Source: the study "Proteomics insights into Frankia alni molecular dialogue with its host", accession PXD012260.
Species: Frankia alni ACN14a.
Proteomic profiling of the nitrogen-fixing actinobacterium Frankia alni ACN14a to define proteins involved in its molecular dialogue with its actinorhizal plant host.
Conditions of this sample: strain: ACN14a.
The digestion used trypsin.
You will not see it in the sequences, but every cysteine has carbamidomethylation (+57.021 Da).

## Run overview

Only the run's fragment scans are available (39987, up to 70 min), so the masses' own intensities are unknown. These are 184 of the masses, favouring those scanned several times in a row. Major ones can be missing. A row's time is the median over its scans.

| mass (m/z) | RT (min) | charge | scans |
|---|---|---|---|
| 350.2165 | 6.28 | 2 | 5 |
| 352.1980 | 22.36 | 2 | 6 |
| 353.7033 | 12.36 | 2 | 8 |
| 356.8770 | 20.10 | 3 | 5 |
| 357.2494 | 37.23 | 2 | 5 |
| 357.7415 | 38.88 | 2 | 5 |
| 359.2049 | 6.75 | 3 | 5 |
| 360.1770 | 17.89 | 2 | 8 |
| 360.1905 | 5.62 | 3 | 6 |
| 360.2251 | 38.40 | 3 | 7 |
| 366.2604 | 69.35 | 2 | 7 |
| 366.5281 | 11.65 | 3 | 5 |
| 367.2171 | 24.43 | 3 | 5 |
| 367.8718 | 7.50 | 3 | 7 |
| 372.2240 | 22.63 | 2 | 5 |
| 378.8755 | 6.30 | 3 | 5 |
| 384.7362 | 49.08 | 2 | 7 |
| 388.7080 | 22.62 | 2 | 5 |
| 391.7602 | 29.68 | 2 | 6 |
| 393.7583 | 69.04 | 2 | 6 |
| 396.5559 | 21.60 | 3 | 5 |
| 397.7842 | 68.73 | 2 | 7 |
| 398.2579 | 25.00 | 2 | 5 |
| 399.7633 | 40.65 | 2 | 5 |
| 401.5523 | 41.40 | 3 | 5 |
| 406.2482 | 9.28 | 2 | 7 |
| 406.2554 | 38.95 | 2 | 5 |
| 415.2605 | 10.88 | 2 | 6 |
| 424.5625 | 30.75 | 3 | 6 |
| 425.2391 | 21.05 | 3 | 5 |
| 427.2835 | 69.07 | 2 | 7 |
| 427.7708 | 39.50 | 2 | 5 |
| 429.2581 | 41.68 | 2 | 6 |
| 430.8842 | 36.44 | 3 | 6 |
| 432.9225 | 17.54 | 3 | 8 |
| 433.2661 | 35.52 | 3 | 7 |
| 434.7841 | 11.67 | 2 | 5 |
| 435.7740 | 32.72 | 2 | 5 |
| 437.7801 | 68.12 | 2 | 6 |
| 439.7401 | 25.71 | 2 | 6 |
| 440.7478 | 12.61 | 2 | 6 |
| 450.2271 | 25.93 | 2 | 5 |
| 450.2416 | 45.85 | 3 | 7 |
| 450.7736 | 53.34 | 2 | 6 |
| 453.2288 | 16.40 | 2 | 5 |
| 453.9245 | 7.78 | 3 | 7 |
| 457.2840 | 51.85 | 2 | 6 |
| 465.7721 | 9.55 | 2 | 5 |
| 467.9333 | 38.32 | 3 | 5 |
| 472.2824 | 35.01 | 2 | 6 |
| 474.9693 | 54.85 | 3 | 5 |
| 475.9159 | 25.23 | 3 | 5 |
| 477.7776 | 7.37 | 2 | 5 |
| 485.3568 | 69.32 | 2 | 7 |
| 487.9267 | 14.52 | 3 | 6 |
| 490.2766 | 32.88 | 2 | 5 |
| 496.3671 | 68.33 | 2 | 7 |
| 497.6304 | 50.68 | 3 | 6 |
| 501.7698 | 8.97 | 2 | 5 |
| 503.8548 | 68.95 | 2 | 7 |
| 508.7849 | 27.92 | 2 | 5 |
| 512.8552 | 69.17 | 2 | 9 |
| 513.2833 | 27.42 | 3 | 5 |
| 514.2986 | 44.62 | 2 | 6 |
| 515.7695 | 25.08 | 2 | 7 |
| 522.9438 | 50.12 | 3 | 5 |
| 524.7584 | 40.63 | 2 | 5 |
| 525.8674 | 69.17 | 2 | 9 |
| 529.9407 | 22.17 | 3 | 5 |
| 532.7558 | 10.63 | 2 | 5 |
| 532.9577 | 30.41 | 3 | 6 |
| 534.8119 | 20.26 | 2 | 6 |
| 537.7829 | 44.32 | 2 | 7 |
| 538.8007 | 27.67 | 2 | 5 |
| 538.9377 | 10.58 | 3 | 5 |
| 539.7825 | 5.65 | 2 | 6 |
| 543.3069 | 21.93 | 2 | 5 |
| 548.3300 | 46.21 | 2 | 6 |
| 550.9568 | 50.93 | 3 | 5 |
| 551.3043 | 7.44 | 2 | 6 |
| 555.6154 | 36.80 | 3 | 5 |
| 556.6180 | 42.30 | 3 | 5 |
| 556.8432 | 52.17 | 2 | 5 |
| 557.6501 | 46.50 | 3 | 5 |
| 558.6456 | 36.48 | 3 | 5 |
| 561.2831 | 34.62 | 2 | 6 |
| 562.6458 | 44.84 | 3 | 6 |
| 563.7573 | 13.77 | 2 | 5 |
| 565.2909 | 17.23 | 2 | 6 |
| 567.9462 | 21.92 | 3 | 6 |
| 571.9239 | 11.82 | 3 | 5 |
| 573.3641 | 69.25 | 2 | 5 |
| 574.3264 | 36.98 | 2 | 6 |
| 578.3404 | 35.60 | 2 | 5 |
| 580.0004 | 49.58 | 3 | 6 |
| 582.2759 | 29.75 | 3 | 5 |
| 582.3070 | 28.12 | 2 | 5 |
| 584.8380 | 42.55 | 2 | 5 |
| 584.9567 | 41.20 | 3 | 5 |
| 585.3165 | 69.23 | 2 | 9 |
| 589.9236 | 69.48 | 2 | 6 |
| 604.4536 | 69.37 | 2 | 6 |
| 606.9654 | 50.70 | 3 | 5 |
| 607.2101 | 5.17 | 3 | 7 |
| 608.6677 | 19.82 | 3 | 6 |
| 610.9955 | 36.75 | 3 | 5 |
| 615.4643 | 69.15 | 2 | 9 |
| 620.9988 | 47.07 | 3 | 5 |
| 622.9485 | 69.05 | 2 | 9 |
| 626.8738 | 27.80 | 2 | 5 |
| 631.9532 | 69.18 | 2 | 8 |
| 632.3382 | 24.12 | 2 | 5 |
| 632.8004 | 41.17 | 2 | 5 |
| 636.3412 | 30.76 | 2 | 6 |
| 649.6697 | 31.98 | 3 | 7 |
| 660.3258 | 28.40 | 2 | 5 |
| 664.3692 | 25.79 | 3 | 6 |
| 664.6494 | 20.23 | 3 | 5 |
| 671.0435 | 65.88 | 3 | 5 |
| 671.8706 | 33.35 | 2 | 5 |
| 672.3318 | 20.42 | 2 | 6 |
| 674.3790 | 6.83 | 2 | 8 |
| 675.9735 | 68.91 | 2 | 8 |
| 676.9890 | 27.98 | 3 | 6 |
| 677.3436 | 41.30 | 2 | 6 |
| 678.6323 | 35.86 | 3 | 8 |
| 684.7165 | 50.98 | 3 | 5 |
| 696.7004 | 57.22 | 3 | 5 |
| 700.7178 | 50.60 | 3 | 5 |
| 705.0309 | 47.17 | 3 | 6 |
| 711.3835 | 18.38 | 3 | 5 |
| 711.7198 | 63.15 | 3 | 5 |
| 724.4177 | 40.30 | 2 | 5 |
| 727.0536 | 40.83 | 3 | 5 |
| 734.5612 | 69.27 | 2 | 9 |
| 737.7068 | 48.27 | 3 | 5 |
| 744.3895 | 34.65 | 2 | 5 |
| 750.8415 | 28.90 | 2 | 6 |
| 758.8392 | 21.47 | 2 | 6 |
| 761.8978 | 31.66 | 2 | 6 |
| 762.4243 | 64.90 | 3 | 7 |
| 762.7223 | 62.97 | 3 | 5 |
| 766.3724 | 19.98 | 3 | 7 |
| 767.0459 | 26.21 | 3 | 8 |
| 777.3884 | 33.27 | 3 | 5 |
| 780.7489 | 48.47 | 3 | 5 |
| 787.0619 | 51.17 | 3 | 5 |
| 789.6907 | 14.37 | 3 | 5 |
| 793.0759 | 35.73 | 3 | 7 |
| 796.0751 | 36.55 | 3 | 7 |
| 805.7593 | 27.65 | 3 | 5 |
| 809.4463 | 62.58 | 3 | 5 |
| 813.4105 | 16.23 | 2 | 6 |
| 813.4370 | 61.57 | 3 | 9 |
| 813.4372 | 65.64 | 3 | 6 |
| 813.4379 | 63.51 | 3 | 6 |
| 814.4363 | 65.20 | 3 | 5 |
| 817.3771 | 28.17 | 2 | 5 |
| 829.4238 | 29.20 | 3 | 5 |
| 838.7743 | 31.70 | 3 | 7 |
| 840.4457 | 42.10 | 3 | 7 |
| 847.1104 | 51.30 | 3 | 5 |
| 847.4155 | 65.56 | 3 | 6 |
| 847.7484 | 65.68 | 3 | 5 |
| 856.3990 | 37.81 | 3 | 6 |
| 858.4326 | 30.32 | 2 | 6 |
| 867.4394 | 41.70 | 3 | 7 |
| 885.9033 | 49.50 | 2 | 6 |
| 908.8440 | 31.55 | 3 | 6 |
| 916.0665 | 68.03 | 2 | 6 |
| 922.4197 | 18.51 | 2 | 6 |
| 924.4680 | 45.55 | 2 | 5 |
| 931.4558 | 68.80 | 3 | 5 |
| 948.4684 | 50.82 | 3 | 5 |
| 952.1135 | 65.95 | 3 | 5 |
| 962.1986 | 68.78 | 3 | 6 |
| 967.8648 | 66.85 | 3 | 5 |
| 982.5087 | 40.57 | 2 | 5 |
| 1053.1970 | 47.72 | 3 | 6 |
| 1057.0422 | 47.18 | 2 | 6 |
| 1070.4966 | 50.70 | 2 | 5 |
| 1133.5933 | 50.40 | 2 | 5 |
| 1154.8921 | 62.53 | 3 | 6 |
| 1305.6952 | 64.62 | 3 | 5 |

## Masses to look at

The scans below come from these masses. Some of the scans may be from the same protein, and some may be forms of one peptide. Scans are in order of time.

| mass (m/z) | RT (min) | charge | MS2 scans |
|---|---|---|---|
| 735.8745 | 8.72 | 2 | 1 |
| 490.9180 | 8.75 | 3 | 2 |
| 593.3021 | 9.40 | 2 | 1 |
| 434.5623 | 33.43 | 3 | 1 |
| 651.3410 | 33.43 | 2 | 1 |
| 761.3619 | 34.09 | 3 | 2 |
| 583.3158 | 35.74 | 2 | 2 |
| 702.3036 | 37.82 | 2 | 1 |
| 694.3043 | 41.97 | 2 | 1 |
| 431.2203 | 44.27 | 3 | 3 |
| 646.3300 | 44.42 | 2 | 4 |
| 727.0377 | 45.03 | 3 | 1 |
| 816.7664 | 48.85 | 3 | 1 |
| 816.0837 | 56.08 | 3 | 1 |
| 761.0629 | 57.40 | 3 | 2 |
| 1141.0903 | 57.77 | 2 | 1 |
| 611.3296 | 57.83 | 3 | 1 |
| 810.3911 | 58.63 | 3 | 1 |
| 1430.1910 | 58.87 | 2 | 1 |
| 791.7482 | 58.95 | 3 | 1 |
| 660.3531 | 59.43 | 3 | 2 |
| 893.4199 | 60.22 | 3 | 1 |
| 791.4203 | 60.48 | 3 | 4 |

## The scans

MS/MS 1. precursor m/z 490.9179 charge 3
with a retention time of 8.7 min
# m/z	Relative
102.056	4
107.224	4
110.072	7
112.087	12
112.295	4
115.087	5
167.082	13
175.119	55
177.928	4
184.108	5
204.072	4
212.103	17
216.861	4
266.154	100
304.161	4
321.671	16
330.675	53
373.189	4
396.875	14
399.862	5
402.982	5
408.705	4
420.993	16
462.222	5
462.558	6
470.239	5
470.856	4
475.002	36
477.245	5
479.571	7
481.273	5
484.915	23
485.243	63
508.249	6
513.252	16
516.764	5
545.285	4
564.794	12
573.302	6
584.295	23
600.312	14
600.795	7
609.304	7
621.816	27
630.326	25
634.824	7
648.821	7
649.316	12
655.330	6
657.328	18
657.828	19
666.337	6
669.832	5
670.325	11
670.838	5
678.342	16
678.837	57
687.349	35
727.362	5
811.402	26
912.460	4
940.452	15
Ion assignments:
102.06,immonium E
112.09,immonium R-NH3
175.12,y1
184.11,a2
212.10,b2
266.15,y4^2
304.16,y2
321.67,y5-H2O^2
330.68,y5^2
462.22,b8-NH3^2
484.92,precursor-H2O^3
485.24,precursor-NH3^3
508.25,y8-NH3^2
516.76,y8^2
564.79,y9-NH3^2
573.30,y9^2
584.30,b10^2
621.82,y10-NH3^2
630.33,y10^2
648.82,b11^2
678.34,y11-H2O^2
678.84,y11-NH3^2
687.35,y11^2
811.40,b7
940.45,b8
Ranked matches:
- PNNLTRDEARER | 0.99
Protein: Aminopeptidase N (FRAAL1858, Q0RPM3)

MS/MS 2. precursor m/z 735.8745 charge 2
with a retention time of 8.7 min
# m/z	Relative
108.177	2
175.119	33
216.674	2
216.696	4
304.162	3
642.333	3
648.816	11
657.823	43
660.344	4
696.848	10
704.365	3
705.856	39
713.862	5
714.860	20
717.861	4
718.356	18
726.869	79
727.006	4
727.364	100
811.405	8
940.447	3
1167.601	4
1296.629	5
The same neutral mass as scan 1, at another charge and at about the same time. Shared peaks include scan 1's b7, b8, b11^2, y1 and y2.
Ion assignments:
175.12,y1
304.16,y2
642.33,y5-H2O
648.82,b11^2
660.34,y5
726.87,precursor-H2O^2
727.36,precursor-NH3^2
811.41,b7
940.45,b8
1296.63,b11
Ranked matches:
- PNNLTRDEARER | 0.90
Protein: Aminopeptidase N (FRAAL1858, Q0RPM3)

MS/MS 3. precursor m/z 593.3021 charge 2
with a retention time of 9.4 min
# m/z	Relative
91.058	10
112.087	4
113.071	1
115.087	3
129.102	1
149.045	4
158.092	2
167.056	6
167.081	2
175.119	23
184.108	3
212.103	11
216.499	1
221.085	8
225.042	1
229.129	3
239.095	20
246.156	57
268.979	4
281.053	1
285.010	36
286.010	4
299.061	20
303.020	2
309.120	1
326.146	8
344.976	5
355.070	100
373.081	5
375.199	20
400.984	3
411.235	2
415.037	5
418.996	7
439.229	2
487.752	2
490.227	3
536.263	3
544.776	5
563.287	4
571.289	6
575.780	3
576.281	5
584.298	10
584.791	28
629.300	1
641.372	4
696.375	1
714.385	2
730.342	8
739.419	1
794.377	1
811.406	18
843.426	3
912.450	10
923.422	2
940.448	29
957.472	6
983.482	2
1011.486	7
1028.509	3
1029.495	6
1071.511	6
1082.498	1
Against scan 1, this peptide measures about 285.14 Da lighter. Shared peaks include that scan's b2, b7, b8 and y1. Shifted by that mass, divided by the ion's charge: that scan's y10^2 to 487.75 (y8^2 here), y11^2 to 544.78 (y9^2 here).
Ion assignments:
112.09,immonium R-NH3
158.09,y1-NH3
175.12,y1
184.11,a2
212.10,b2
229.13,y2-NH3
246.16,y2
309.12,b3-NH3
326.15,b3
375.20,y3
411.24,a4
439.23,b4
487.75,y8^2
490.23,y4
536.26,y9-NH3^2
544.78,y9^2
584.30,precursor-H2O^2
584.79,precursor-NH3^2
629.30,y5-NH3
696.38,b6
730.34,y6-NH3
794.38,b7-NH3
811.41,b7
843.43,y7-NH3
912.45,a8
923.42,b8-NH3
940.45,b8
957.47,y8-NH3
1011.49,b9
1071.51,y9-NH3
Ranked matches:
- PNNLTRDEAR | 0.99
Protein: Aminopeptidase N (FRAAL1858, Q0RPM3)

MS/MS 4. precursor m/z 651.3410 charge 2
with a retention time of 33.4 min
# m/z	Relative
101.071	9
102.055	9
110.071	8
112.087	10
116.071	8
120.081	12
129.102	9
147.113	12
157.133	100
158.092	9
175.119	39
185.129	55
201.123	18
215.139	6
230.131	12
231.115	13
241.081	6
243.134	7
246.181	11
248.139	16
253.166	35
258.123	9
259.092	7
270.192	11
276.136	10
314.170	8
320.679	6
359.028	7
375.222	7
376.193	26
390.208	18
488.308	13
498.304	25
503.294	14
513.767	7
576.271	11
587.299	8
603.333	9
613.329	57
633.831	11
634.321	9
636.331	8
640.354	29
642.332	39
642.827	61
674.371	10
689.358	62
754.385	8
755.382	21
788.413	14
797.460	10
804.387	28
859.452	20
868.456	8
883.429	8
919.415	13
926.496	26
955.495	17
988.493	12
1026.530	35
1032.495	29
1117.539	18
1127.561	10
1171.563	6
Ion assignments:
102.06,immonium E
112.09,immonium R-NH3
157.13,int(LA-CO)
158.09,y1-NH3
175.12,y1
185.13,int(LA)
253.17,b2-NH3
270.19,b2
314.17,int(LAE)
376.19,y3
498.30,b4
576.27,y5
613.33,b5
642.33,precursor-H2O^2
642.83,precursor-NH3^2
689.36,y6
797.46,b7
804.39,y7
919.42,y8
926.50,b8
1032.50,y9
1127.56,b10
1171.56,y10-NH3
Ranked matches:
- IRLDDLAESNR | 0.99
Protein: Aminopeptidase N (FRAAL1858, Q0RPM3)

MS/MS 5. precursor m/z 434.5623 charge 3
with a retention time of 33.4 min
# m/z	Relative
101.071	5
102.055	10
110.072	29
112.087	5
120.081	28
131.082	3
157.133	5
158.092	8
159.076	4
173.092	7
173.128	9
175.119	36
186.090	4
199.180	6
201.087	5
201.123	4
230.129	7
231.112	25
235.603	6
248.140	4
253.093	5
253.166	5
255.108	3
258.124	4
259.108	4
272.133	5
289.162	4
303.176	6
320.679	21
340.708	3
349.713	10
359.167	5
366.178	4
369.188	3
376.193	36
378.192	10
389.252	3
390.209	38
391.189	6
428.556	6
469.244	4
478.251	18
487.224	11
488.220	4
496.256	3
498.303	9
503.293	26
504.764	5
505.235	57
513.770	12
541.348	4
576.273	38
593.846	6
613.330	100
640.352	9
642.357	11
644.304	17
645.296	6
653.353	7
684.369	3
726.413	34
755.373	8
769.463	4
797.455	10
Same neutral mass as scan 4, at another charge and at about the same time. The peaks in common include that scan's b4, b5, b7, y1, y3 and y5.
Ion assignments:
102.06,immonium E
112.09,immonium R-NH3
158.09,y1-NH3
173.09,int(AE-CO)
175.12,y1
201.09,int(AE)
253.17,b2-NH3
272.13,y2-NH3
289.16,y2
359.17,y3-NH3
376.19,y3
487.22,y4-H2O
498.30,b4
505.24,y4
576.27,y5
613.33,b5
726.41,b6
797.46,b7
Ranked matches:
- IRLDDLAESNR | 0.90
Protein: Aminopeptidase N (FRAAL1858, Q0RPM3)

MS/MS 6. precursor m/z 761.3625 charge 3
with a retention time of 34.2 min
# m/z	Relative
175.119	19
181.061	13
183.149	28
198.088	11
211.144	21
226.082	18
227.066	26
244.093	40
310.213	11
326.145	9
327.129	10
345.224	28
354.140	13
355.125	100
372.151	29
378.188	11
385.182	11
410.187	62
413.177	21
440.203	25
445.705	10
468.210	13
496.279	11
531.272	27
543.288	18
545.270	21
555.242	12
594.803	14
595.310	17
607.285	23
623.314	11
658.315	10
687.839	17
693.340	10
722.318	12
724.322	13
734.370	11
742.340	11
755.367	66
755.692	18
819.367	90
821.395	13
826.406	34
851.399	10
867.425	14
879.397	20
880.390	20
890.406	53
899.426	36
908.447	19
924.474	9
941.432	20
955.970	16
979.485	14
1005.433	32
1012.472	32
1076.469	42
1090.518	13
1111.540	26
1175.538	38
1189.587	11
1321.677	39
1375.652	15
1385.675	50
Ion assignments:
175.12,y1
183.15,int(PI-CO)
211.14,int(PI)
226.08,b2-H2O
227.07,b2-NH3
244.09,b2
310.21,int(PIV)
326.15,int(STH)
345.22,y3
354.14,b3-H2O
355.13,b3-NH3
372.15,b3
378.19,y7-CH4SO^2
410.19,y7^2
413.18,int(SSTH)
440.20,b8-H2O^2
445.71,y8^2
468.21,b4-NH3
496.28,int(PIVAD)
543.29,y5-CH4SO
545.27,b10-H2O^2
555.24,b5-NH3
594.80,b11-H2O^2
595.31,b11-H2O^2+i
607.29,y5
658.32,y6-CH4SO
687.84,b13-H2O^2
693.34,y13^2
722.32,y6
742.34,b7-H2O
755.37,y7-CH4SO
755.69,precursor-NH3^3
819.37,y7
826.41,y8-CH4SO
867.43,y17-CH4SO^2
879.40,b8-H2O
890.41,y8
899.43,y17^2
941.43,y9-CH4SO
955.97,y18^2
1005.43,y9
1012.47,y10-CH4SO
1076.47,y10
1090.52,b10-NH3
1111.54,y11-CH4SO
1175.54,y11
1189.59,b11-NH3
1321.68,y13-CH4SO
1375.65,b13-NH3
1385.68,y13
Ranked matches:
- QDQLSSTHPIVADAPDM(+15.99)DAVR | 0.99
Protein: Aminopeptidase N (FRAAL1858, Q0RPM3)

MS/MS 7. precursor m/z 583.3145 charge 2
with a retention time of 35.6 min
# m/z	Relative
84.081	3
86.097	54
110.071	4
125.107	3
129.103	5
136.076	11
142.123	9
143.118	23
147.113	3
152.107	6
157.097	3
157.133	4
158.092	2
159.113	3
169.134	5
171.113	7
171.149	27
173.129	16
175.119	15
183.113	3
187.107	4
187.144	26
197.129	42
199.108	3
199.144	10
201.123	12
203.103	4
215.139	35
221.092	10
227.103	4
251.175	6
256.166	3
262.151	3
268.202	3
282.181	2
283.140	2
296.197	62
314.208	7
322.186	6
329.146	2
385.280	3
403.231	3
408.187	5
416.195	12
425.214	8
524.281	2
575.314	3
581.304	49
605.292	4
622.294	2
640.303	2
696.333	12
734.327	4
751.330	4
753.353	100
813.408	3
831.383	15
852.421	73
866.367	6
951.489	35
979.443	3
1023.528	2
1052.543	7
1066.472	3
Ion assignments:
86.10,immonium L/I
129.10,int(VG-CO)
136.08,immonium Y
157.10,int(VG)
158.09,y1-NH3
171.15,int(VV-CO)
173.13,int(TV-CO)
175.12,y1
183.11,int(TV-H2O)
187.14,a2
197.13,b2-H2O
199.14,int(VV)
201.12,int(TV)
215.14,b2
256.17,int(VVG)
262.15,y2
296.20,b3-H2O
314.21,b3
329.15,int(VGDG)
408.19,y3-NH3
425.21,y3
524.28,y4
581.30,y5
696.33,y6
753.35,y7
852.42,y8
951.49,y9
1052.54,y10
Ranked matches:
- LTVVGDGVYSR | 0.99
Protein: Aminopeptidase N (FRAAL1858, Q0RPM3)

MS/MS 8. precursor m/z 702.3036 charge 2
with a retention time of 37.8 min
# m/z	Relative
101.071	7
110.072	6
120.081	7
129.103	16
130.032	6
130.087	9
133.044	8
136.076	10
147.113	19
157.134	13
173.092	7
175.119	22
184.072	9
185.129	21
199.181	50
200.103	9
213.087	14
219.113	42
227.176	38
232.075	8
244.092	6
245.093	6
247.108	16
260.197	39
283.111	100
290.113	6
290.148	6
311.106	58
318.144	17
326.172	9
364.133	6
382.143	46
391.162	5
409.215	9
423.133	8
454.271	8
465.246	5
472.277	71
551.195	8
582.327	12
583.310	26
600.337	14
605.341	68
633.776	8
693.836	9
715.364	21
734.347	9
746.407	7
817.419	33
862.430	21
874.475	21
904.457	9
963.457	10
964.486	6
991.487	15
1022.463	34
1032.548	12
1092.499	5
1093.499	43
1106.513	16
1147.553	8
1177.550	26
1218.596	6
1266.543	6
Ion assignments:
101.07,immonium Q
120.08,immonium F
129.10,y1-H2O
130.09,y1-NH3
133.04,immonium C(cam)
136.08,immonium Y
147.11,y1
213.09,int(PD)
232.08,int(AC)
244.09,int(DQ)
247.11,b2-CH4SO
260.20,y2
283.11,a2
311.11,b2
318.14,b3-CH4SO
326.17,int(PDL)
364.13,b3-H2O
382.14,b3
391.16,int(FDQ)
423.13,int(CFD)
454.27,y4-H2O
472.28,y4
551.20,int(CFDQ)
582.33,y5-H2O
583.31,y5-NH3
600.34,y5
715.36,y6
862.43,y7
1022.46,y8
1093.50,y9
Ranked matches:
- M(+15.99)YACFDQPDLK | 0.99
Protein: Aminopeptidase N (FRAAL1858, Q0RPM3)
Another precursor seems to contribute: LLADSSPDPVYAR (2+), giving y1 175.12, b2 227.18, y5 605.34, y7 817.42, y8 904.46, y9 991.49, y10 1106.51, y11 1177.55

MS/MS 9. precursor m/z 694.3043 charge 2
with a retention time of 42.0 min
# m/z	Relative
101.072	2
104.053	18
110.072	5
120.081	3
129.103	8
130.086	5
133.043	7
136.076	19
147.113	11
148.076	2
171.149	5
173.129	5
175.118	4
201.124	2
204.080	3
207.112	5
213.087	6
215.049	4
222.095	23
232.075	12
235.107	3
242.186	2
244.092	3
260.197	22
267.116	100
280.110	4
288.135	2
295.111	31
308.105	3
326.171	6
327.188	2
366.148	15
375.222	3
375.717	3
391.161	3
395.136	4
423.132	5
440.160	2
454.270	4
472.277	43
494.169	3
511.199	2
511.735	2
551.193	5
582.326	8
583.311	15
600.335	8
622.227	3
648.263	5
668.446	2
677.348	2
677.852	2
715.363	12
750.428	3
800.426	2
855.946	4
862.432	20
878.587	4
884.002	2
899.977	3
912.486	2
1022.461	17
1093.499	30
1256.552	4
Compared with scan 8, this peptide measures about 16.00 Da lighter. Shared peaks include scan 8's y1, y2, y4, y5, y6, y7, y8 and y9. Moved by the same mass: that scan's b2 to 295.11, b3 to 366.15.
Ion assignments:
101.07,immonium Q
104.05,immonium M
120.08,immonium F
129.10,y1-H2O
130.09,y1-NH3
133.04,immonium C(cam)
136.08,immonium Y
147.11,y1
204.08,int(AC-CO)
207.11,int(YA-CO)
213.09,int(PD)
232.08,int(AC)
235.11,int(YA)
242.19,y2-H2O
244.09,int(DQ)
260.20,y2
267.12,a2
280.11,int(CF-CO)
295.11,b2
308.11,int(CF)
326.17,int(PDL)
366.15,b3
375.22,y3
391.16,int(FDQ)
395.14,int(YAC)
423.13,int(CFD)
454.27,y4-H2O
472.28,y4
494.17,int(ACFD)
511.74,y8^2
551.19,int(CFDQ)
582.33,y5-H2O
583.31,y5-NH3
600.34,y5
715.36,y6
862.43,y7
1022.46,y8
1093.50,y9
1256.55,y10
Ranked matches:
- MYACFDQPDLK | 0.95
- M(+15.99)FACFDQPDLK | 0.05
Protein: Aminopeptidase N (FRAAL1858, Q0RPM3)

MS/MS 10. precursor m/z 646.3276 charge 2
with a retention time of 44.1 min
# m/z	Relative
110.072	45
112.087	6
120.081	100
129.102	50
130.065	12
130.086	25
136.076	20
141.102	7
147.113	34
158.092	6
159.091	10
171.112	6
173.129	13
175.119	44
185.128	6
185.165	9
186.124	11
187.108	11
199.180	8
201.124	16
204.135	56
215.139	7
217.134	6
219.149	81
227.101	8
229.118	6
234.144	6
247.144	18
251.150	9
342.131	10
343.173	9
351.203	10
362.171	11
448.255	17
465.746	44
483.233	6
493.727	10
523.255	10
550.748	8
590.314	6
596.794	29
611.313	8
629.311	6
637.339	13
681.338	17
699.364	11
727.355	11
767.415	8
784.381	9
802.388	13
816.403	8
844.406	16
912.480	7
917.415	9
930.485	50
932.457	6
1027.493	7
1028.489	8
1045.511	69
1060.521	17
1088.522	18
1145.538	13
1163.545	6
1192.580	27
Ion assignments:
112.09,immonium R-NH3
120.08,immonium F
129.10,y1-H2O
130.09,y1-NH3
136.08,immonium Y
147.11,y1
186.12,y2-H2O
187.11,y2-NH3
204.14,y2
219.15,a2
247.14,b2
351.20,y3
362.17,b3
448.26,y4
465.75,y7^2
483.23,int(YRY)
523.26,y8^2
596.79,y9^2
681.34,b5
767.42,y6
816.40,a6
844.41,b6
930.49,y7
1027.49,y8-H2O
1028.49,y8-NH3
1045.51,y8
1060.52,a8
1088.52,b8
1145.54,b9
1192.58,y9
Ranked matches:
- VFDYRYPFGK | 0.99
Protein: Aminopeptidase N (FRAAL1858, Q0RPM3)

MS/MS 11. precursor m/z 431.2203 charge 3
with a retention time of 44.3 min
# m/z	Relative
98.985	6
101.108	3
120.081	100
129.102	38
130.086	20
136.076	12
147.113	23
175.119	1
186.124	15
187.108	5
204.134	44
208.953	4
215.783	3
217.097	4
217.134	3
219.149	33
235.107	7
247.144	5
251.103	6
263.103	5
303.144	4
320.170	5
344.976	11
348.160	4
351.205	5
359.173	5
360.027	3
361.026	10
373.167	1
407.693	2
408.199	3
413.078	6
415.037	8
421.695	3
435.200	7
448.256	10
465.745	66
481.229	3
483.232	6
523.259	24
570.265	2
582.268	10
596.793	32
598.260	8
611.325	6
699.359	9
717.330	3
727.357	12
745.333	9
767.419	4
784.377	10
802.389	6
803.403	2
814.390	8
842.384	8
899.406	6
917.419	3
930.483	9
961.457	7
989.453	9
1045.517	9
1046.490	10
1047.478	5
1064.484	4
The same neutral mass as scan 10, in a different charge state and at about the same time. Recurring here: scan 10's y3, y4, y6, y7, y7^2, y8, y8^2 and y9^2.
Ion assignments:
101.11,immonium K
120.08,immonium F
129.10,y1-H2O
130.09,y1-NH3
136.08,immonium Y
147.11,y1
186.12,y2-H2O
187.11,y2-NH3
204.13,y2
219.15,a2
235.11,int(FD-CO)
247.14,b2
263.10,int(FD)
320.17,int(YR)
351.21,y3
435.20,int(DYR)
448.26,y4
465.75,y7^2
483.23,int(YRY)
523.26,y8^2
582.27,int(FDYR)
596.79,y9^2
598.26,int(DYRY)
611.33,y5
767.42,y6
930.48,y7
1045.52,y8
Ranked matches:
- VFDYRYPFGK | 0.99
Protein: Aminopeptidase N (FRAAL1858, Q0RPM3)

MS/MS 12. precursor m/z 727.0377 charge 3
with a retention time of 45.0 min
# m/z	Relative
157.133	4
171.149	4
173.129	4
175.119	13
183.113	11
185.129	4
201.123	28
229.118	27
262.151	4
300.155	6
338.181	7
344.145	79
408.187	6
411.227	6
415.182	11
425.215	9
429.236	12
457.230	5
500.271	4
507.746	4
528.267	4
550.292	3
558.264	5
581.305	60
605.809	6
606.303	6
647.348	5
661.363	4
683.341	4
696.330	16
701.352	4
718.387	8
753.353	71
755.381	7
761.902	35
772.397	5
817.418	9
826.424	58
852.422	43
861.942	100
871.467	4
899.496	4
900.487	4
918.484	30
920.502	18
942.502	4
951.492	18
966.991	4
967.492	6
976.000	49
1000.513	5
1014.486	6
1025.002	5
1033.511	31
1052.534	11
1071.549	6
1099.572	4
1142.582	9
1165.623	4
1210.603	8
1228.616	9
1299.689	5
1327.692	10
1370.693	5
Against scan 7, the neutral mass is about 1013.48 Da heavier. Recurring here: that scan's y2, y3, y5, y6, y7, y8, y9 and y10. Shifted by that mass: scan 7's b2 to 1228.62 (b11 here), b3 to 1327.69 (b12 here).
Ion assignments:
157.13,int(LA-CO)
175.12,y1
185.13,int(LA)
201.12,a2
229.12,b2
262.15,y2
300.16,int(DLA)
344.15,b3
408.19,y3-NH3
415.18,int(DDLA)
425.22,y3
429.24,a4
457.23,b4
500.27,a5
507.75,b9^2
528.27,b5
581.31,y5
605.81,b11-H2O^2
606.30,b11-NH3^2
661.36,y12^2
696.33,y6
718.39,y13^2
753.35,y7
761.90,y14^2
817.42,y15-H2O^2
826.42,y15^2
852.42,y8
861.94,y16^2
918.48,y17^2
951.49,y9
966.99,y18-H2O^2
967.49,y18-NH3^2
976.00,y18^2
1014.49,b9
1025.00,y19-NH3^2
1033.51,y19^2
1052.53,y10
1165.62,y11
1210.60,b11-H2O
1228.62,b11
1299.69,a12
1327.69,b12
Ranked matches:
- LDDLAESNRLTVVGDGVYSR | 0.99
Protein: Aminopeptidase N (FRAAL1858, Q0RPM3)

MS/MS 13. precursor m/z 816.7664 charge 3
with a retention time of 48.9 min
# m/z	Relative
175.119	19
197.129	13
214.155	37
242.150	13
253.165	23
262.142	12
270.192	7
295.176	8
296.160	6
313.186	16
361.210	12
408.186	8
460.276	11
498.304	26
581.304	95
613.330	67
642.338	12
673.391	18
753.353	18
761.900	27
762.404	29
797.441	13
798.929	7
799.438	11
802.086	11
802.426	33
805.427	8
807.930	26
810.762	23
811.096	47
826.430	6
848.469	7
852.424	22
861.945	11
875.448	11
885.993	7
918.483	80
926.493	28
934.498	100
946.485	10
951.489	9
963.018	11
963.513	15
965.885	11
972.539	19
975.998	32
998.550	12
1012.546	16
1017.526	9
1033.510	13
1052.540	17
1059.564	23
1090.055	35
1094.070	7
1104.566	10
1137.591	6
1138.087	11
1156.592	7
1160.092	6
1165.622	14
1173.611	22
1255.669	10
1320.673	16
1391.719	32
Compared with scan 12, this peptide measures about 269.19 Da heavier. The peaks in common include scan 12's y10, y11, y14^2, y15^2, y16^2, y17^2, y18^2 and y19^2. Shifted by that mass, divided by the ion's charge: that scan's b2 to 498.30 (b4 here), b3 to 613.33 (b5 here), b9^2 to 642.34 (b11^2 here).
Ion assignments:
175.12,y1
253.17,b2-NH3
270.19,b2
408.19,y3-NH3
498.30,b4
581.30,y5
613.33,b5
642.34,b11^2
753.35,y7
761.90,y14^2
762.40,y14^2+i
798.93,b14^2
799.44,b14^2+i
810.76,precursor-H2O^3
811.10,precursor-NH3^3
826.43,y15^2
848.47,b15^2
852.42,y8
861.95,y16^2
918.48,y17^2
926.49,b8
934.50,b17^2
951.49,y9
963.02,b18^2
963.51,b18^2+i
976.00,y18^2
1012.55,b19^2
1033.51,y19^2
1052.54,y10
1090.06,y20^2
1094.07,b20^2
1137.59,b21^2
1138.09,b21^2+i
1165.62,y11
Ranked matches:
- IRLDDLAESNRLTVVGDGVYSR | 0.99
Protein: Aminopeptidase N (FRAAL1858, Q0RPM3)
Another precursor seems to contribute: QIAFNSGLEGGVVVDK (2+), giving b2 242.15, y2 262.14, b3 313.19, y3 361.21, y4 460.28, y7 673.39, y8 802.43, y10 972.54, y11 1059.56, y12 1173.61, y13 1320.67, y14 1391.72

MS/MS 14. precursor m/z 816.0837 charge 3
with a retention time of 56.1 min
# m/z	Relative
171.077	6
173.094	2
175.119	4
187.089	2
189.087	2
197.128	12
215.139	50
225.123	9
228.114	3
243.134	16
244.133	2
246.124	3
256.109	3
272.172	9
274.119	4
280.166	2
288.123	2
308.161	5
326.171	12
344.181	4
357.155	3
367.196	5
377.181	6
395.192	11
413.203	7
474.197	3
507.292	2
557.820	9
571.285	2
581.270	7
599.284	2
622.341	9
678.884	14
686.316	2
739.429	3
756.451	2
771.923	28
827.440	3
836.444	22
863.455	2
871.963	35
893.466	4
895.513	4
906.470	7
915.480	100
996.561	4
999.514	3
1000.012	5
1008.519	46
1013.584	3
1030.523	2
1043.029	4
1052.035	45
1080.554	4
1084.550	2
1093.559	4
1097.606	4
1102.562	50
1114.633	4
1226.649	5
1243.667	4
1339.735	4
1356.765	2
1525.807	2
Ion assignments:
171.08,int(TS-H2O)
175.12,y1
189.09,int(TS)
215.14,a2
225.12,b2-H2O
243.13,b2
246.12,int(SW-CO)
256.11,int(SW-H2O)
272.17,y2
274.12,int(SW)
326.17,b3-H2O
344.18,b3
413.20,b4-H2O
474.20,int(WSAE)
507.29,y9^2
557.82,y10^2
599.28,b5-H2O
622.34,y11^2
678.88,y12^2
686.32,b6-H2O
756.45,y6
771.92,y13^2
827.44,y14-H2O^2
836.44,y14^2
863.46,y15-NH3^2
871.96,y15^2
895.51,y8-NH3
906.47,y16-H2O^2
915.48,y16^2
996.56,y9-NH3
999.51,y17-H2O^2
1000.01,y17-NH3^2
1008.52,y17^2
1013.58,y9
1043.03,y18-H2O^2
1052.04,y18^2
1093.56,y19-H2O^2
1097.61,y10-NH3
1102.56,y19^2
1114.63,y10
1226.65,y11-NH3
1243.67,y11
1339.74,y12-NH3
1356.77,y12
1525.81,y13-NH3
Ranked matches:
- ELTSWSAEWLETTGVNTLRPR | 0.99
Protein: Aminopeptidase N (FRAAL1858, Q0RPM3)

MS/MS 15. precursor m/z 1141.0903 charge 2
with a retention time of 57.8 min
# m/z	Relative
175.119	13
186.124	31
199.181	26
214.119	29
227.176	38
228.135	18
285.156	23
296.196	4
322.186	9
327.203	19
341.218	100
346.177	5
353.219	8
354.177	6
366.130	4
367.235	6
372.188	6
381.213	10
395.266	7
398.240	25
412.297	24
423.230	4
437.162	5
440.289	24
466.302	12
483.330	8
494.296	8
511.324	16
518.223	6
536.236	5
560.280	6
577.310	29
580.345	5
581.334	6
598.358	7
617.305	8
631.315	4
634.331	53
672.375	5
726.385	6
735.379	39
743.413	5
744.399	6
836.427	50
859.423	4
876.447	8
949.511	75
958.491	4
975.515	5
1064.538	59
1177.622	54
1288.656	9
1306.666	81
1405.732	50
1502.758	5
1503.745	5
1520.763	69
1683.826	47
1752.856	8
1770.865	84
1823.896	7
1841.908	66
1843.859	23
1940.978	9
Ion assignments:
175.12,y1
186.12,int(NV-CO)
199.18,a2
214.12,int(NV)
227.18,b2
228.14,int(LN)
285.16,int(NVA)
322.19,y2
327.20,int(LNV)
341.22,b3
366.13,int(SYD)
372.19,int(NVAS)
398.24,int(LNVA)
440.29,b4
483.33,a5
494.30,b5-NH3
511.32,b5
560.28,y5-NH3
577.31,y5
580.35,b6-H2O
581.33,b6-NH3
598.36,b6
617.31,y6-NH3
634.33,y6
735.38,y7
743.41,b7-H2O
744.40,b7-NH3
836.43,y8
859.42,b8-NH3
876.45,b8
949.51,y9
958.49,b9-NH3
975.52,b9
1064.54,y10
1177.62,y11
1288.66,y12-H2O
1306.67,y12
1405.73,y13
1502.76,y14-H2O
1503.75,y14-NH3
1520.76,y14
1683.83,y15
1752.86,y16-H2O
1770.87,y16
1823.90,y17-H2O
1841.91,y17
1940.98,y18
Ranked matches:
- LLNVASYDVELDLTTGPGTFR | 0.99
Protein: Aminopeptidase N (FRAAL1858, Q0RPM3)

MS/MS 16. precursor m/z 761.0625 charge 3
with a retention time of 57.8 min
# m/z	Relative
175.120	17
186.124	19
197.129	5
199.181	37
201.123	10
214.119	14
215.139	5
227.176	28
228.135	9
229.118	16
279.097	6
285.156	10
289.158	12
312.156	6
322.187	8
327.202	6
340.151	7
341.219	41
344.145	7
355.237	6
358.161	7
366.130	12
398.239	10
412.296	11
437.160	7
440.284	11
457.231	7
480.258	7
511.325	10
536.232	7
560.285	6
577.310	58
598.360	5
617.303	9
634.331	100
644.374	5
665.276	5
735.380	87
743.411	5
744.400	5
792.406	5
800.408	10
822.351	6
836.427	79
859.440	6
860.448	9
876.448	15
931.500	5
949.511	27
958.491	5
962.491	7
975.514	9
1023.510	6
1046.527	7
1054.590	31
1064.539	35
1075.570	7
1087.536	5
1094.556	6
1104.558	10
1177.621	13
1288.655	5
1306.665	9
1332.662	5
The same neutral mass as scan 15, at another charge and at about the same time. Shared peaks include scan 15's y5, y6, y7, y8, y9, y10, y11 and y12.
Ion assignments:
175.12,y1
186.12,int(NV-CO)
197.13,int(LT-H2O)
199.18,a2
201.12,int(VE-CO)
214.12,int(NV)
215.14,int(LT)
227.18,b2
228.14,int(LN)
229.12,int(VE)
279.10,int(YD)
285.16,int(NVA)
289.16,y5^2
322.19,y2
327.20,int(LNV)
340.15,int(ELD-H2O)
341.22,b3
344.15,int(DVE)
358.16,int(ELD)
366.13,int(SYD)
398.24,int(LNVA)
440.28,b4
457.23,int(DVEL)
480.26,y4
511.33,b5
560.29,y5-NH3
577.31,y5
598.36,b6
617.30,y6-NH3
634.33,y6
735.38,y7
743.41,b7-H2O
744.40,b7-NH3
836.43,y8
876.45,b8
931.50,y9-H2O
949.51,y9
958.49,b9-NH3
975.51,b9
1046.53,y10-H2O
1064.54,y10
1087.54,b10-NH3
1104.56,b10
1177.62,y11
1288.66,y12-H2O
1306.67,y12
1332.66,b12
Ranked matches:
- LLNVASYDVELDLTTGPGTFR | 0.99
Protein: Aminopeptidase N (FRAAL1858, Q0RPM3)

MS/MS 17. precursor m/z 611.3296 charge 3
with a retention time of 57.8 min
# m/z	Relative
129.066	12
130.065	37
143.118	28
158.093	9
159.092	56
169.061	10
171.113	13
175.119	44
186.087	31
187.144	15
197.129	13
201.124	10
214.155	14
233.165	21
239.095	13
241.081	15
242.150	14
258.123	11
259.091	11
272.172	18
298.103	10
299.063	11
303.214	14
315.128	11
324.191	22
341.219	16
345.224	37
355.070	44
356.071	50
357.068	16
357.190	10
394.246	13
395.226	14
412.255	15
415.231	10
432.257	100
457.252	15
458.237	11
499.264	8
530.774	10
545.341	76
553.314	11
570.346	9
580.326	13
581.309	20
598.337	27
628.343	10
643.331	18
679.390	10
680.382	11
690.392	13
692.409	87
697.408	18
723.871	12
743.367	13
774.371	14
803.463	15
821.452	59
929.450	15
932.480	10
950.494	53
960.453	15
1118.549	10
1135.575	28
Ion assignments:
143.12,int(VA-CO)
158.09,y1-NH3
159.09,immonium W
171.11,int(VA)
175.12,y1
186.09,int(GQ)
201.12,int(LS)
214.16,a2
241.08,int(EE-H2O)
242.15,b2
258.12,int(AW)
259.09,int(EE)
315.13,int(GQE)
324.19,b3-NH3
341.22,b3
345.22,y3
357.19,int(VAW)
394.25,b4-H2O
395.23,b4-NH3
412.26,b4
415.23,y4-NH3
432.26,y4
530.77,y9-H2O^2
545.34,y5
580.33,b5-H2O
581.31,b5-NH3
598.34,b5
679.39,b6-H2O
680.38,b6-NH3
692.41,y6
697.41,b6
821.45,y7
932.48,y8-H2O
950.49,y8
1118.55,y10-NH3
1135.58,y10
Ranked matches:
- QLVAWVGQEEFLSGLR | 0.99
Protein: Aminopeptidase N (FRAAL1858, Q0RPM3)
Another precursor seems to contribute: FLWMWPNAR (2+), giving y4 457.25, y5 643.33, y6 774.37, y7 960.45

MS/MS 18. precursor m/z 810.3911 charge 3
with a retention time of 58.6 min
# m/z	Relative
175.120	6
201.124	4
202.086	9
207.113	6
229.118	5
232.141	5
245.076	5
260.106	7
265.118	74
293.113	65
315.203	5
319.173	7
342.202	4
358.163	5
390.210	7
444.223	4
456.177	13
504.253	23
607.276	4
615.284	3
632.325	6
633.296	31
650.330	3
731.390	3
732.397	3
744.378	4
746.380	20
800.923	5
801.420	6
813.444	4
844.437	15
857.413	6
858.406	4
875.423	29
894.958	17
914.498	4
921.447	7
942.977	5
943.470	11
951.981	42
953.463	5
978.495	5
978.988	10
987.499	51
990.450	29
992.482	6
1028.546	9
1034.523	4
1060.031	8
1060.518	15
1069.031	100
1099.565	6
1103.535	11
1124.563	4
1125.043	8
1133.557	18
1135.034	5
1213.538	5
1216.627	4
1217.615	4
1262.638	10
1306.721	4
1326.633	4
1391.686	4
Ion assignments:
175.12,y1
201.12,int(SL)
229.12,int(DL)
232.14,y2
245.08,int(DE)
265.12,a2
293.11,b2
319.17,y3
342.20,int(DLL)
358.16,int(LDE)
390.21,y4
456.18,b3
504.25,y5
607.28,b10^2
615.28,y6-H2O
633.30,y6
744.38,y13^2
746.38,y7
800.92,y14^2
801.42,y14^2+i
844.44,y15^2
857.41,y8-H2O
875.42,y8
894.96,y16^2
942.98,y17-H2O^2
943.47,y17-NH3^2
951.98,y17^2
978.50,y18-H2O^2
978.99,y18-NH3^2
987.50,y18^2
990.45,y9
1060.03,y19-H2O^2
1060.52,y19-NH3^2
1069.03,y19^2
1103.54,y10
1125.04,y20-NH3^2
1133.56,y20^2
1216.63,y11
1326.63,b11
Ranked matches:
- YEYANTSLRDLLDELENASGR | 0.99
Protein: Aminopeptidase N (FRAAL1858, Q0RPM3)

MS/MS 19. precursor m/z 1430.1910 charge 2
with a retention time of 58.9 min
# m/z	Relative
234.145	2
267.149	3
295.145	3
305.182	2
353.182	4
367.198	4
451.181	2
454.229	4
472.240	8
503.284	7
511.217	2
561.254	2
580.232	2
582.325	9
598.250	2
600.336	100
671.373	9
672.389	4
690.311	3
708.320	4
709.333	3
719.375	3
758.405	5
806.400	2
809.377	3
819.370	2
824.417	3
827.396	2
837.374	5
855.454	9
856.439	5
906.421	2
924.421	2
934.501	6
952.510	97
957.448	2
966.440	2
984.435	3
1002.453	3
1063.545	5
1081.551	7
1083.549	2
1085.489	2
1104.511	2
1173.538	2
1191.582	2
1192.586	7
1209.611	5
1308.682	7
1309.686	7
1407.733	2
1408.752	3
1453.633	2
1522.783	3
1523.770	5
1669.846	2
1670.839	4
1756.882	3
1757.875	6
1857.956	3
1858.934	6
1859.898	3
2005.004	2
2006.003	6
Ion assignments:
234.15,y2
267.15,a2
295.15,b2
305.18,y3
353.18,int(PPSA)
367.20,int(APPT)
451.18,int(FTDS)
454.23,int(VQEP)
503.28,y5
511.22,b4
582.33,y6-H2O
598.25,b5
600.34,y6
671.37,y7
758.41,y8
837.37,b8-H2O
855.45,y9
934.50,y10-H2O
952.51,y10
984.44,b9-H2O
1002.45,b9
1063.55,y11-H2O
1081.55,y11
1085.49,b10-H2O
1192.59,y12-NH3
1209.61,y12
1308.68,y13
1309.69,y13+i
1407.73,y14
1522.78,y15
1669.85,y16
1670.84,y16+i
1756.88,y17
1757.88,y17+i
2005.00,y19
Ranked matches:
- FFTDSSGLFTSFDVVQEPPSAPPTASK | 0.99
Protein: Aminopeptidase N (FRAAL1858, Q0RPM3)

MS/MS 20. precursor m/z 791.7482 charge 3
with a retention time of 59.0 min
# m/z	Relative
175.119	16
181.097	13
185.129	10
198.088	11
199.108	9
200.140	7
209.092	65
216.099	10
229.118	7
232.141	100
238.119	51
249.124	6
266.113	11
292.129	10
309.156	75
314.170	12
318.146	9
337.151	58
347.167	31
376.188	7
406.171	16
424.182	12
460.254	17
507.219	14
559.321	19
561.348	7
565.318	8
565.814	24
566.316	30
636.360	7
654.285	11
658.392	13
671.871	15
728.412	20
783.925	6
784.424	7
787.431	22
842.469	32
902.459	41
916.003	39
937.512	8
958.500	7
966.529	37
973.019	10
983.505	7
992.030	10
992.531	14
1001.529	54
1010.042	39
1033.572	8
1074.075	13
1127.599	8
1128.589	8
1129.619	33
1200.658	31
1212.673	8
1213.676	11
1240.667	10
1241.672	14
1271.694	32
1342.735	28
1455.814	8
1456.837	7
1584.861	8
Ion assignments:
175.12,y1
185.13,int(LA)
198.09,int(GAS-H2O)
199.11,a2
200.14,int(AK)
209.09,b2-H2O
216.10,int(GAS)
229.12,int(VE)
232.14,y2
249.12,int(TF)
266.11,b3-H2O
314.17,int(ELA)
337.15,b4-H2O
347.17,y3
376.19,int(FVE)
424.18,b5-H2O
460.25,y4
559.32,y5
565.32,y10^2
658.39,y6
671.87,y13^2
728.41,y14^2
783.93,y15-H2O^2
784.42,y15-NH3^2
787.43,y7
842.47,y16^2
902.46,y8
916.00,y17^2
966.53,y18^2
1001.53,y9
1010.04,y19^2
1074.08,y21^2
1129.62,y10
1200.66,y11
1271.69,y12
1342.74,y13
1455.81,y14
1584.86,y15
Ranked matches:
- EPGASTFVELAAAKVDEVVLN(+0.98)GR | 0.99
Protein: Aminopeptidase N (FRAAL1858, Q0RPM3)

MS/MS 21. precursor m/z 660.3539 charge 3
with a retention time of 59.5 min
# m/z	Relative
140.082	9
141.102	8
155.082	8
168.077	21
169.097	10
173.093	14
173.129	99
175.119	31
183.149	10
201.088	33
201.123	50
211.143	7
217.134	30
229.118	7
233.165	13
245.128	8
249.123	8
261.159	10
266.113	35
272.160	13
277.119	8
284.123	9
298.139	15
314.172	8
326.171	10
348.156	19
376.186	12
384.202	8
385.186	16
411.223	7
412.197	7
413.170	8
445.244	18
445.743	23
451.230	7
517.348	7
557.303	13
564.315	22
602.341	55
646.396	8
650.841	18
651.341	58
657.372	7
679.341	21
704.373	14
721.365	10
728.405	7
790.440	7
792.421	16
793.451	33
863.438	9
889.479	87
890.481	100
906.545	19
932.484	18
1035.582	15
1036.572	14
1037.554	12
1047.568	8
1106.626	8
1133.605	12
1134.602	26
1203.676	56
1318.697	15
Ion assignments: -
Ranked matches: unknown
Several fragments fit a peptide of similar m/z: QGPFPLDLFER (2+), giving y1 175.12, y3 451.23, y4 564.32, y5 679.34, y6 792.42, y7 889.48, y9 1133.61

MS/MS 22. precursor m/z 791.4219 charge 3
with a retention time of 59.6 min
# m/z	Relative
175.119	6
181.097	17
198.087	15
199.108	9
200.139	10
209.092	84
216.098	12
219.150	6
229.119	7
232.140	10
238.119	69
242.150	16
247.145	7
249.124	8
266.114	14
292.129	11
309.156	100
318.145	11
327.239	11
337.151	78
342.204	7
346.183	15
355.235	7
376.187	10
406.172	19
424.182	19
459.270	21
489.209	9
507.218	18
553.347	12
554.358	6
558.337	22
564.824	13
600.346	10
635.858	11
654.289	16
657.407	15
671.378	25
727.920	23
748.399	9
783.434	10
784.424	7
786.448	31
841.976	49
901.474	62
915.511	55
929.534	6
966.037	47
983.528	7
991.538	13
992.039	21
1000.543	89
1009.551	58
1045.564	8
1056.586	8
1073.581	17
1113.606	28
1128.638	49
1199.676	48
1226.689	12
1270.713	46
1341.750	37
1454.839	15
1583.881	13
Compared with scan 20, the neutral mass is about 0.98 Da lighter. Recurring here: that scan's y1 and y2. Shifted by that mass: scan 20's y3 to 346.18, y4 to 459.27, y5 to 558.34, y6 to 657.41, y7 to 786.45.
Ion assignments:
175.12,y1
198.09,int(GAS-H2O)
199.11,a2
200.14,int(AK)
209.09,b2-H2O
216.10,int(GAS)
219.15,int(FV-CO)
229.12,int(VE)
232.14,y2
247.15,int(FV)
249.12,int(TF)
266.11,b3-H2O
337.15,b4-H2O
342.20,int(VEL)
346.18,y3
376.19,int(FVE)
424.18,b5-H2O
459.27,y4
558.34,y5
564.82,y10^2
600.35,y11^2
635.86,y12^2
657.41,y6
671.38,y13^2
727.92,y14^2
783.43,y15-H2O^2
786.45,y7
841.98,y16^2
901.47,y8
915.51,y17^2
966.04,y18^2
1000.54,y9
1009.55,y19^2
1073.58,y21^2
1128.64,y10
1199.68,y11
1270.71,y12
1341.75,y13
1454.84,y14
1583.88,y15
Ranked matches:
- EPGASTFVELAAAKVDEVVLNGR | 0.99
Protein: Aminopeptidase N (FRAAL1858, Q0RPM3)
Another precursor seems to contribute: LAGLLGGADFLPAPLR (2+), giving b3 242.15, b4 355.24, y5 553.35, y10 1056.59, y11 1113.61, y12 1226.69

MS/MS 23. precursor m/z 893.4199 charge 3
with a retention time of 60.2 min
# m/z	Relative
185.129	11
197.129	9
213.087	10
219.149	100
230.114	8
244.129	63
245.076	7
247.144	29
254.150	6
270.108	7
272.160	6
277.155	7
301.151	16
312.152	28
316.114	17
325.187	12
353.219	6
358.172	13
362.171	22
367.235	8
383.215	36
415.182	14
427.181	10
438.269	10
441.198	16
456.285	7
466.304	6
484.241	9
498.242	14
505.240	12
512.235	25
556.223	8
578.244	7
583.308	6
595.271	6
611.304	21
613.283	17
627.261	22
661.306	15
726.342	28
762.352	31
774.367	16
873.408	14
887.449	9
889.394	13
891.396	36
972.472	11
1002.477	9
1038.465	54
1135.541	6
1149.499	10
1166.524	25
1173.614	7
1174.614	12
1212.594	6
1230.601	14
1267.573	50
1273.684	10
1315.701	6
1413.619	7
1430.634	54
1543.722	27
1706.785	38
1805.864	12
Ion assignments:
197.13,int(PV)
213.09,int(DP)
219.15,a2
230.11,int(TQ)
245.08,int(DE)
247.14,b2
277.16,int(YL)
316.11,int(DEA)
362.17,b3
383.22,y3
415.18,int(VDEA)
427.18,int(DPVD)
441.20,int(PVDE)
498.24,y4
512.24,int(PVDEA)
611.30,int(PVDEAV)
661.31,y5
762.35,y6
873.41,b8
891.40,y7
972.47,b9
1038.47,y8
1135.54,b10
1149.50,y9-NH3
1166.52,y9
1230.60,b11-H2O
1267.57,y10
1413.62,y11-NH3
1430.63,y11
1543.72,y12
1706.79,y13
1805.86,y14
Ranked matches:
- FVDPVDEAVYLYTQFETYDAHR | 0.99
Protein: Aminopeptidase N (FRAAL1858, Q0RPM3)

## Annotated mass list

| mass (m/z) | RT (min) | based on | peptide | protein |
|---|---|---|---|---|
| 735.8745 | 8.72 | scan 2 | PNNLTRDEARER | Aminopeptidase N (Q0RPM3) |
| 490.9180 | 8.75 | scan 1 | PNNLTRDEARER | Aminopeptidase N (Q0RPM3) |
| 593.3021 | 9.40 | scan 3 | PNNLTRDEAR | Aminopeptidase N (Q0RPM3) |
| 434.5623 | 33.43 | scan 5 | IRLDDLAESNR | Aminopeptidase N (Q0RPM3) |
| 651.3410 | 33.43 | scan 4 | IRLDDLAESNR | Aminopeptidase N (Q0RPM3) |
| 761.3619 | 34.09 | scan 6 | QDQLSSTHPIVADAPDM(+15.99)DAVR | Aminopeptidase N (Q0RPM3) |
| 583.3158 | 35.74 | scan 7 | LTVVGDGVYSR | Aminopeptidase N (Q0RPM3) |
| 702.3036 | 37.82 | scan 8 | M(+15.99)YACFDQPDLK | Aminopeptidase N (Q0RPM3) |
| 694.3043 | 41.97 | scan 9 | MYACFDQPDLK | Aminopeptidase N (Q0RPM3) |
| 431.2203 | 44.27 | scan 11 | VFDYRYPFGK | Aminopeptidase N (Q0RPM3) |
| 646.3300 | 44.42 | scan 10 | VFDYRYPFGK | Aminopeptidase N (Q0RPM3) |
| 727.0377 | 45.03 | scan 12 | LDDLAESNRLTVVGDGVYSR | Aminopeptidase N (Q0RPM3) |
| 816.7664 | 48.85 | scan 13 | IRLDDLAESNRLTVVGDGVYSR | Aminopeptidase N (Q0RPM3) |
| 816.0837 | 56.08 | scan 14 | ELTSWSAEWLETTGVNTLRPR | Aminopeptidase N (Q0RPM3) |
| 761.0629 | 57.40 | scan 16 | LLNVASYDVELDLTTGPGTFR | Aminopeptidase N (Q0RPM3) |
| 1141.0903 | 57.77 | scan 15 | LLNVASYDVELDLTTGPGTFR | Aminopeptidase N (Q0RPM3) |
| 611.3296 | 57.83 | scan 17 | QLVAWVGQEEFLSGLR | Aminopeptidase N (Q0RPM3) |
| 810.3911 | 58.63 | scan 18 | YEYANTSLRDLLDELENASGR | Aminopeptidase N (Q0RPM3) |
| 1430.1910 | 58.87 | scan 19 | FFTDSSGLFTSFDVVQEPPSAPPTASK | Aminopeptidase N (Q0RPM3) |
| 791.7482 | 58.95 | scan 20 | EPGASTFVELAAAKVDEVVLN(+0.98)GR | Aminopeptidase N (Q0RPM3) |
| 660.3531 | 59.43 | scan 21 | unassigned | - |
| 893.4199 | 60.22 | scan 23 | FVDPVDEAVYLYTQFETYDAHR | Aminopeptidase N (Q0RPM3) |
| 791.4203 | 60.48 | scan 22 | EPGASTFVELAAAKVDEVVLNGR | Aminopeptidase N (Q0RPM3) |

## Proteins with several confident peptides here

- Scans 1, 2, 3, 4, 5, 6, 7, 8, 9, 10, 11, 12, 13, 14, 15, 16, 17, 18, 19, 20, 22 and 23: 16 peptides of Aminopeptidase N (FRAAL1858, Q0RPM3). These scans cover residues 2-13, 16-36, 47-69, 82-103, 111-143, 240-249, 353-373, 390-405 and 411-479 of its 849 residues.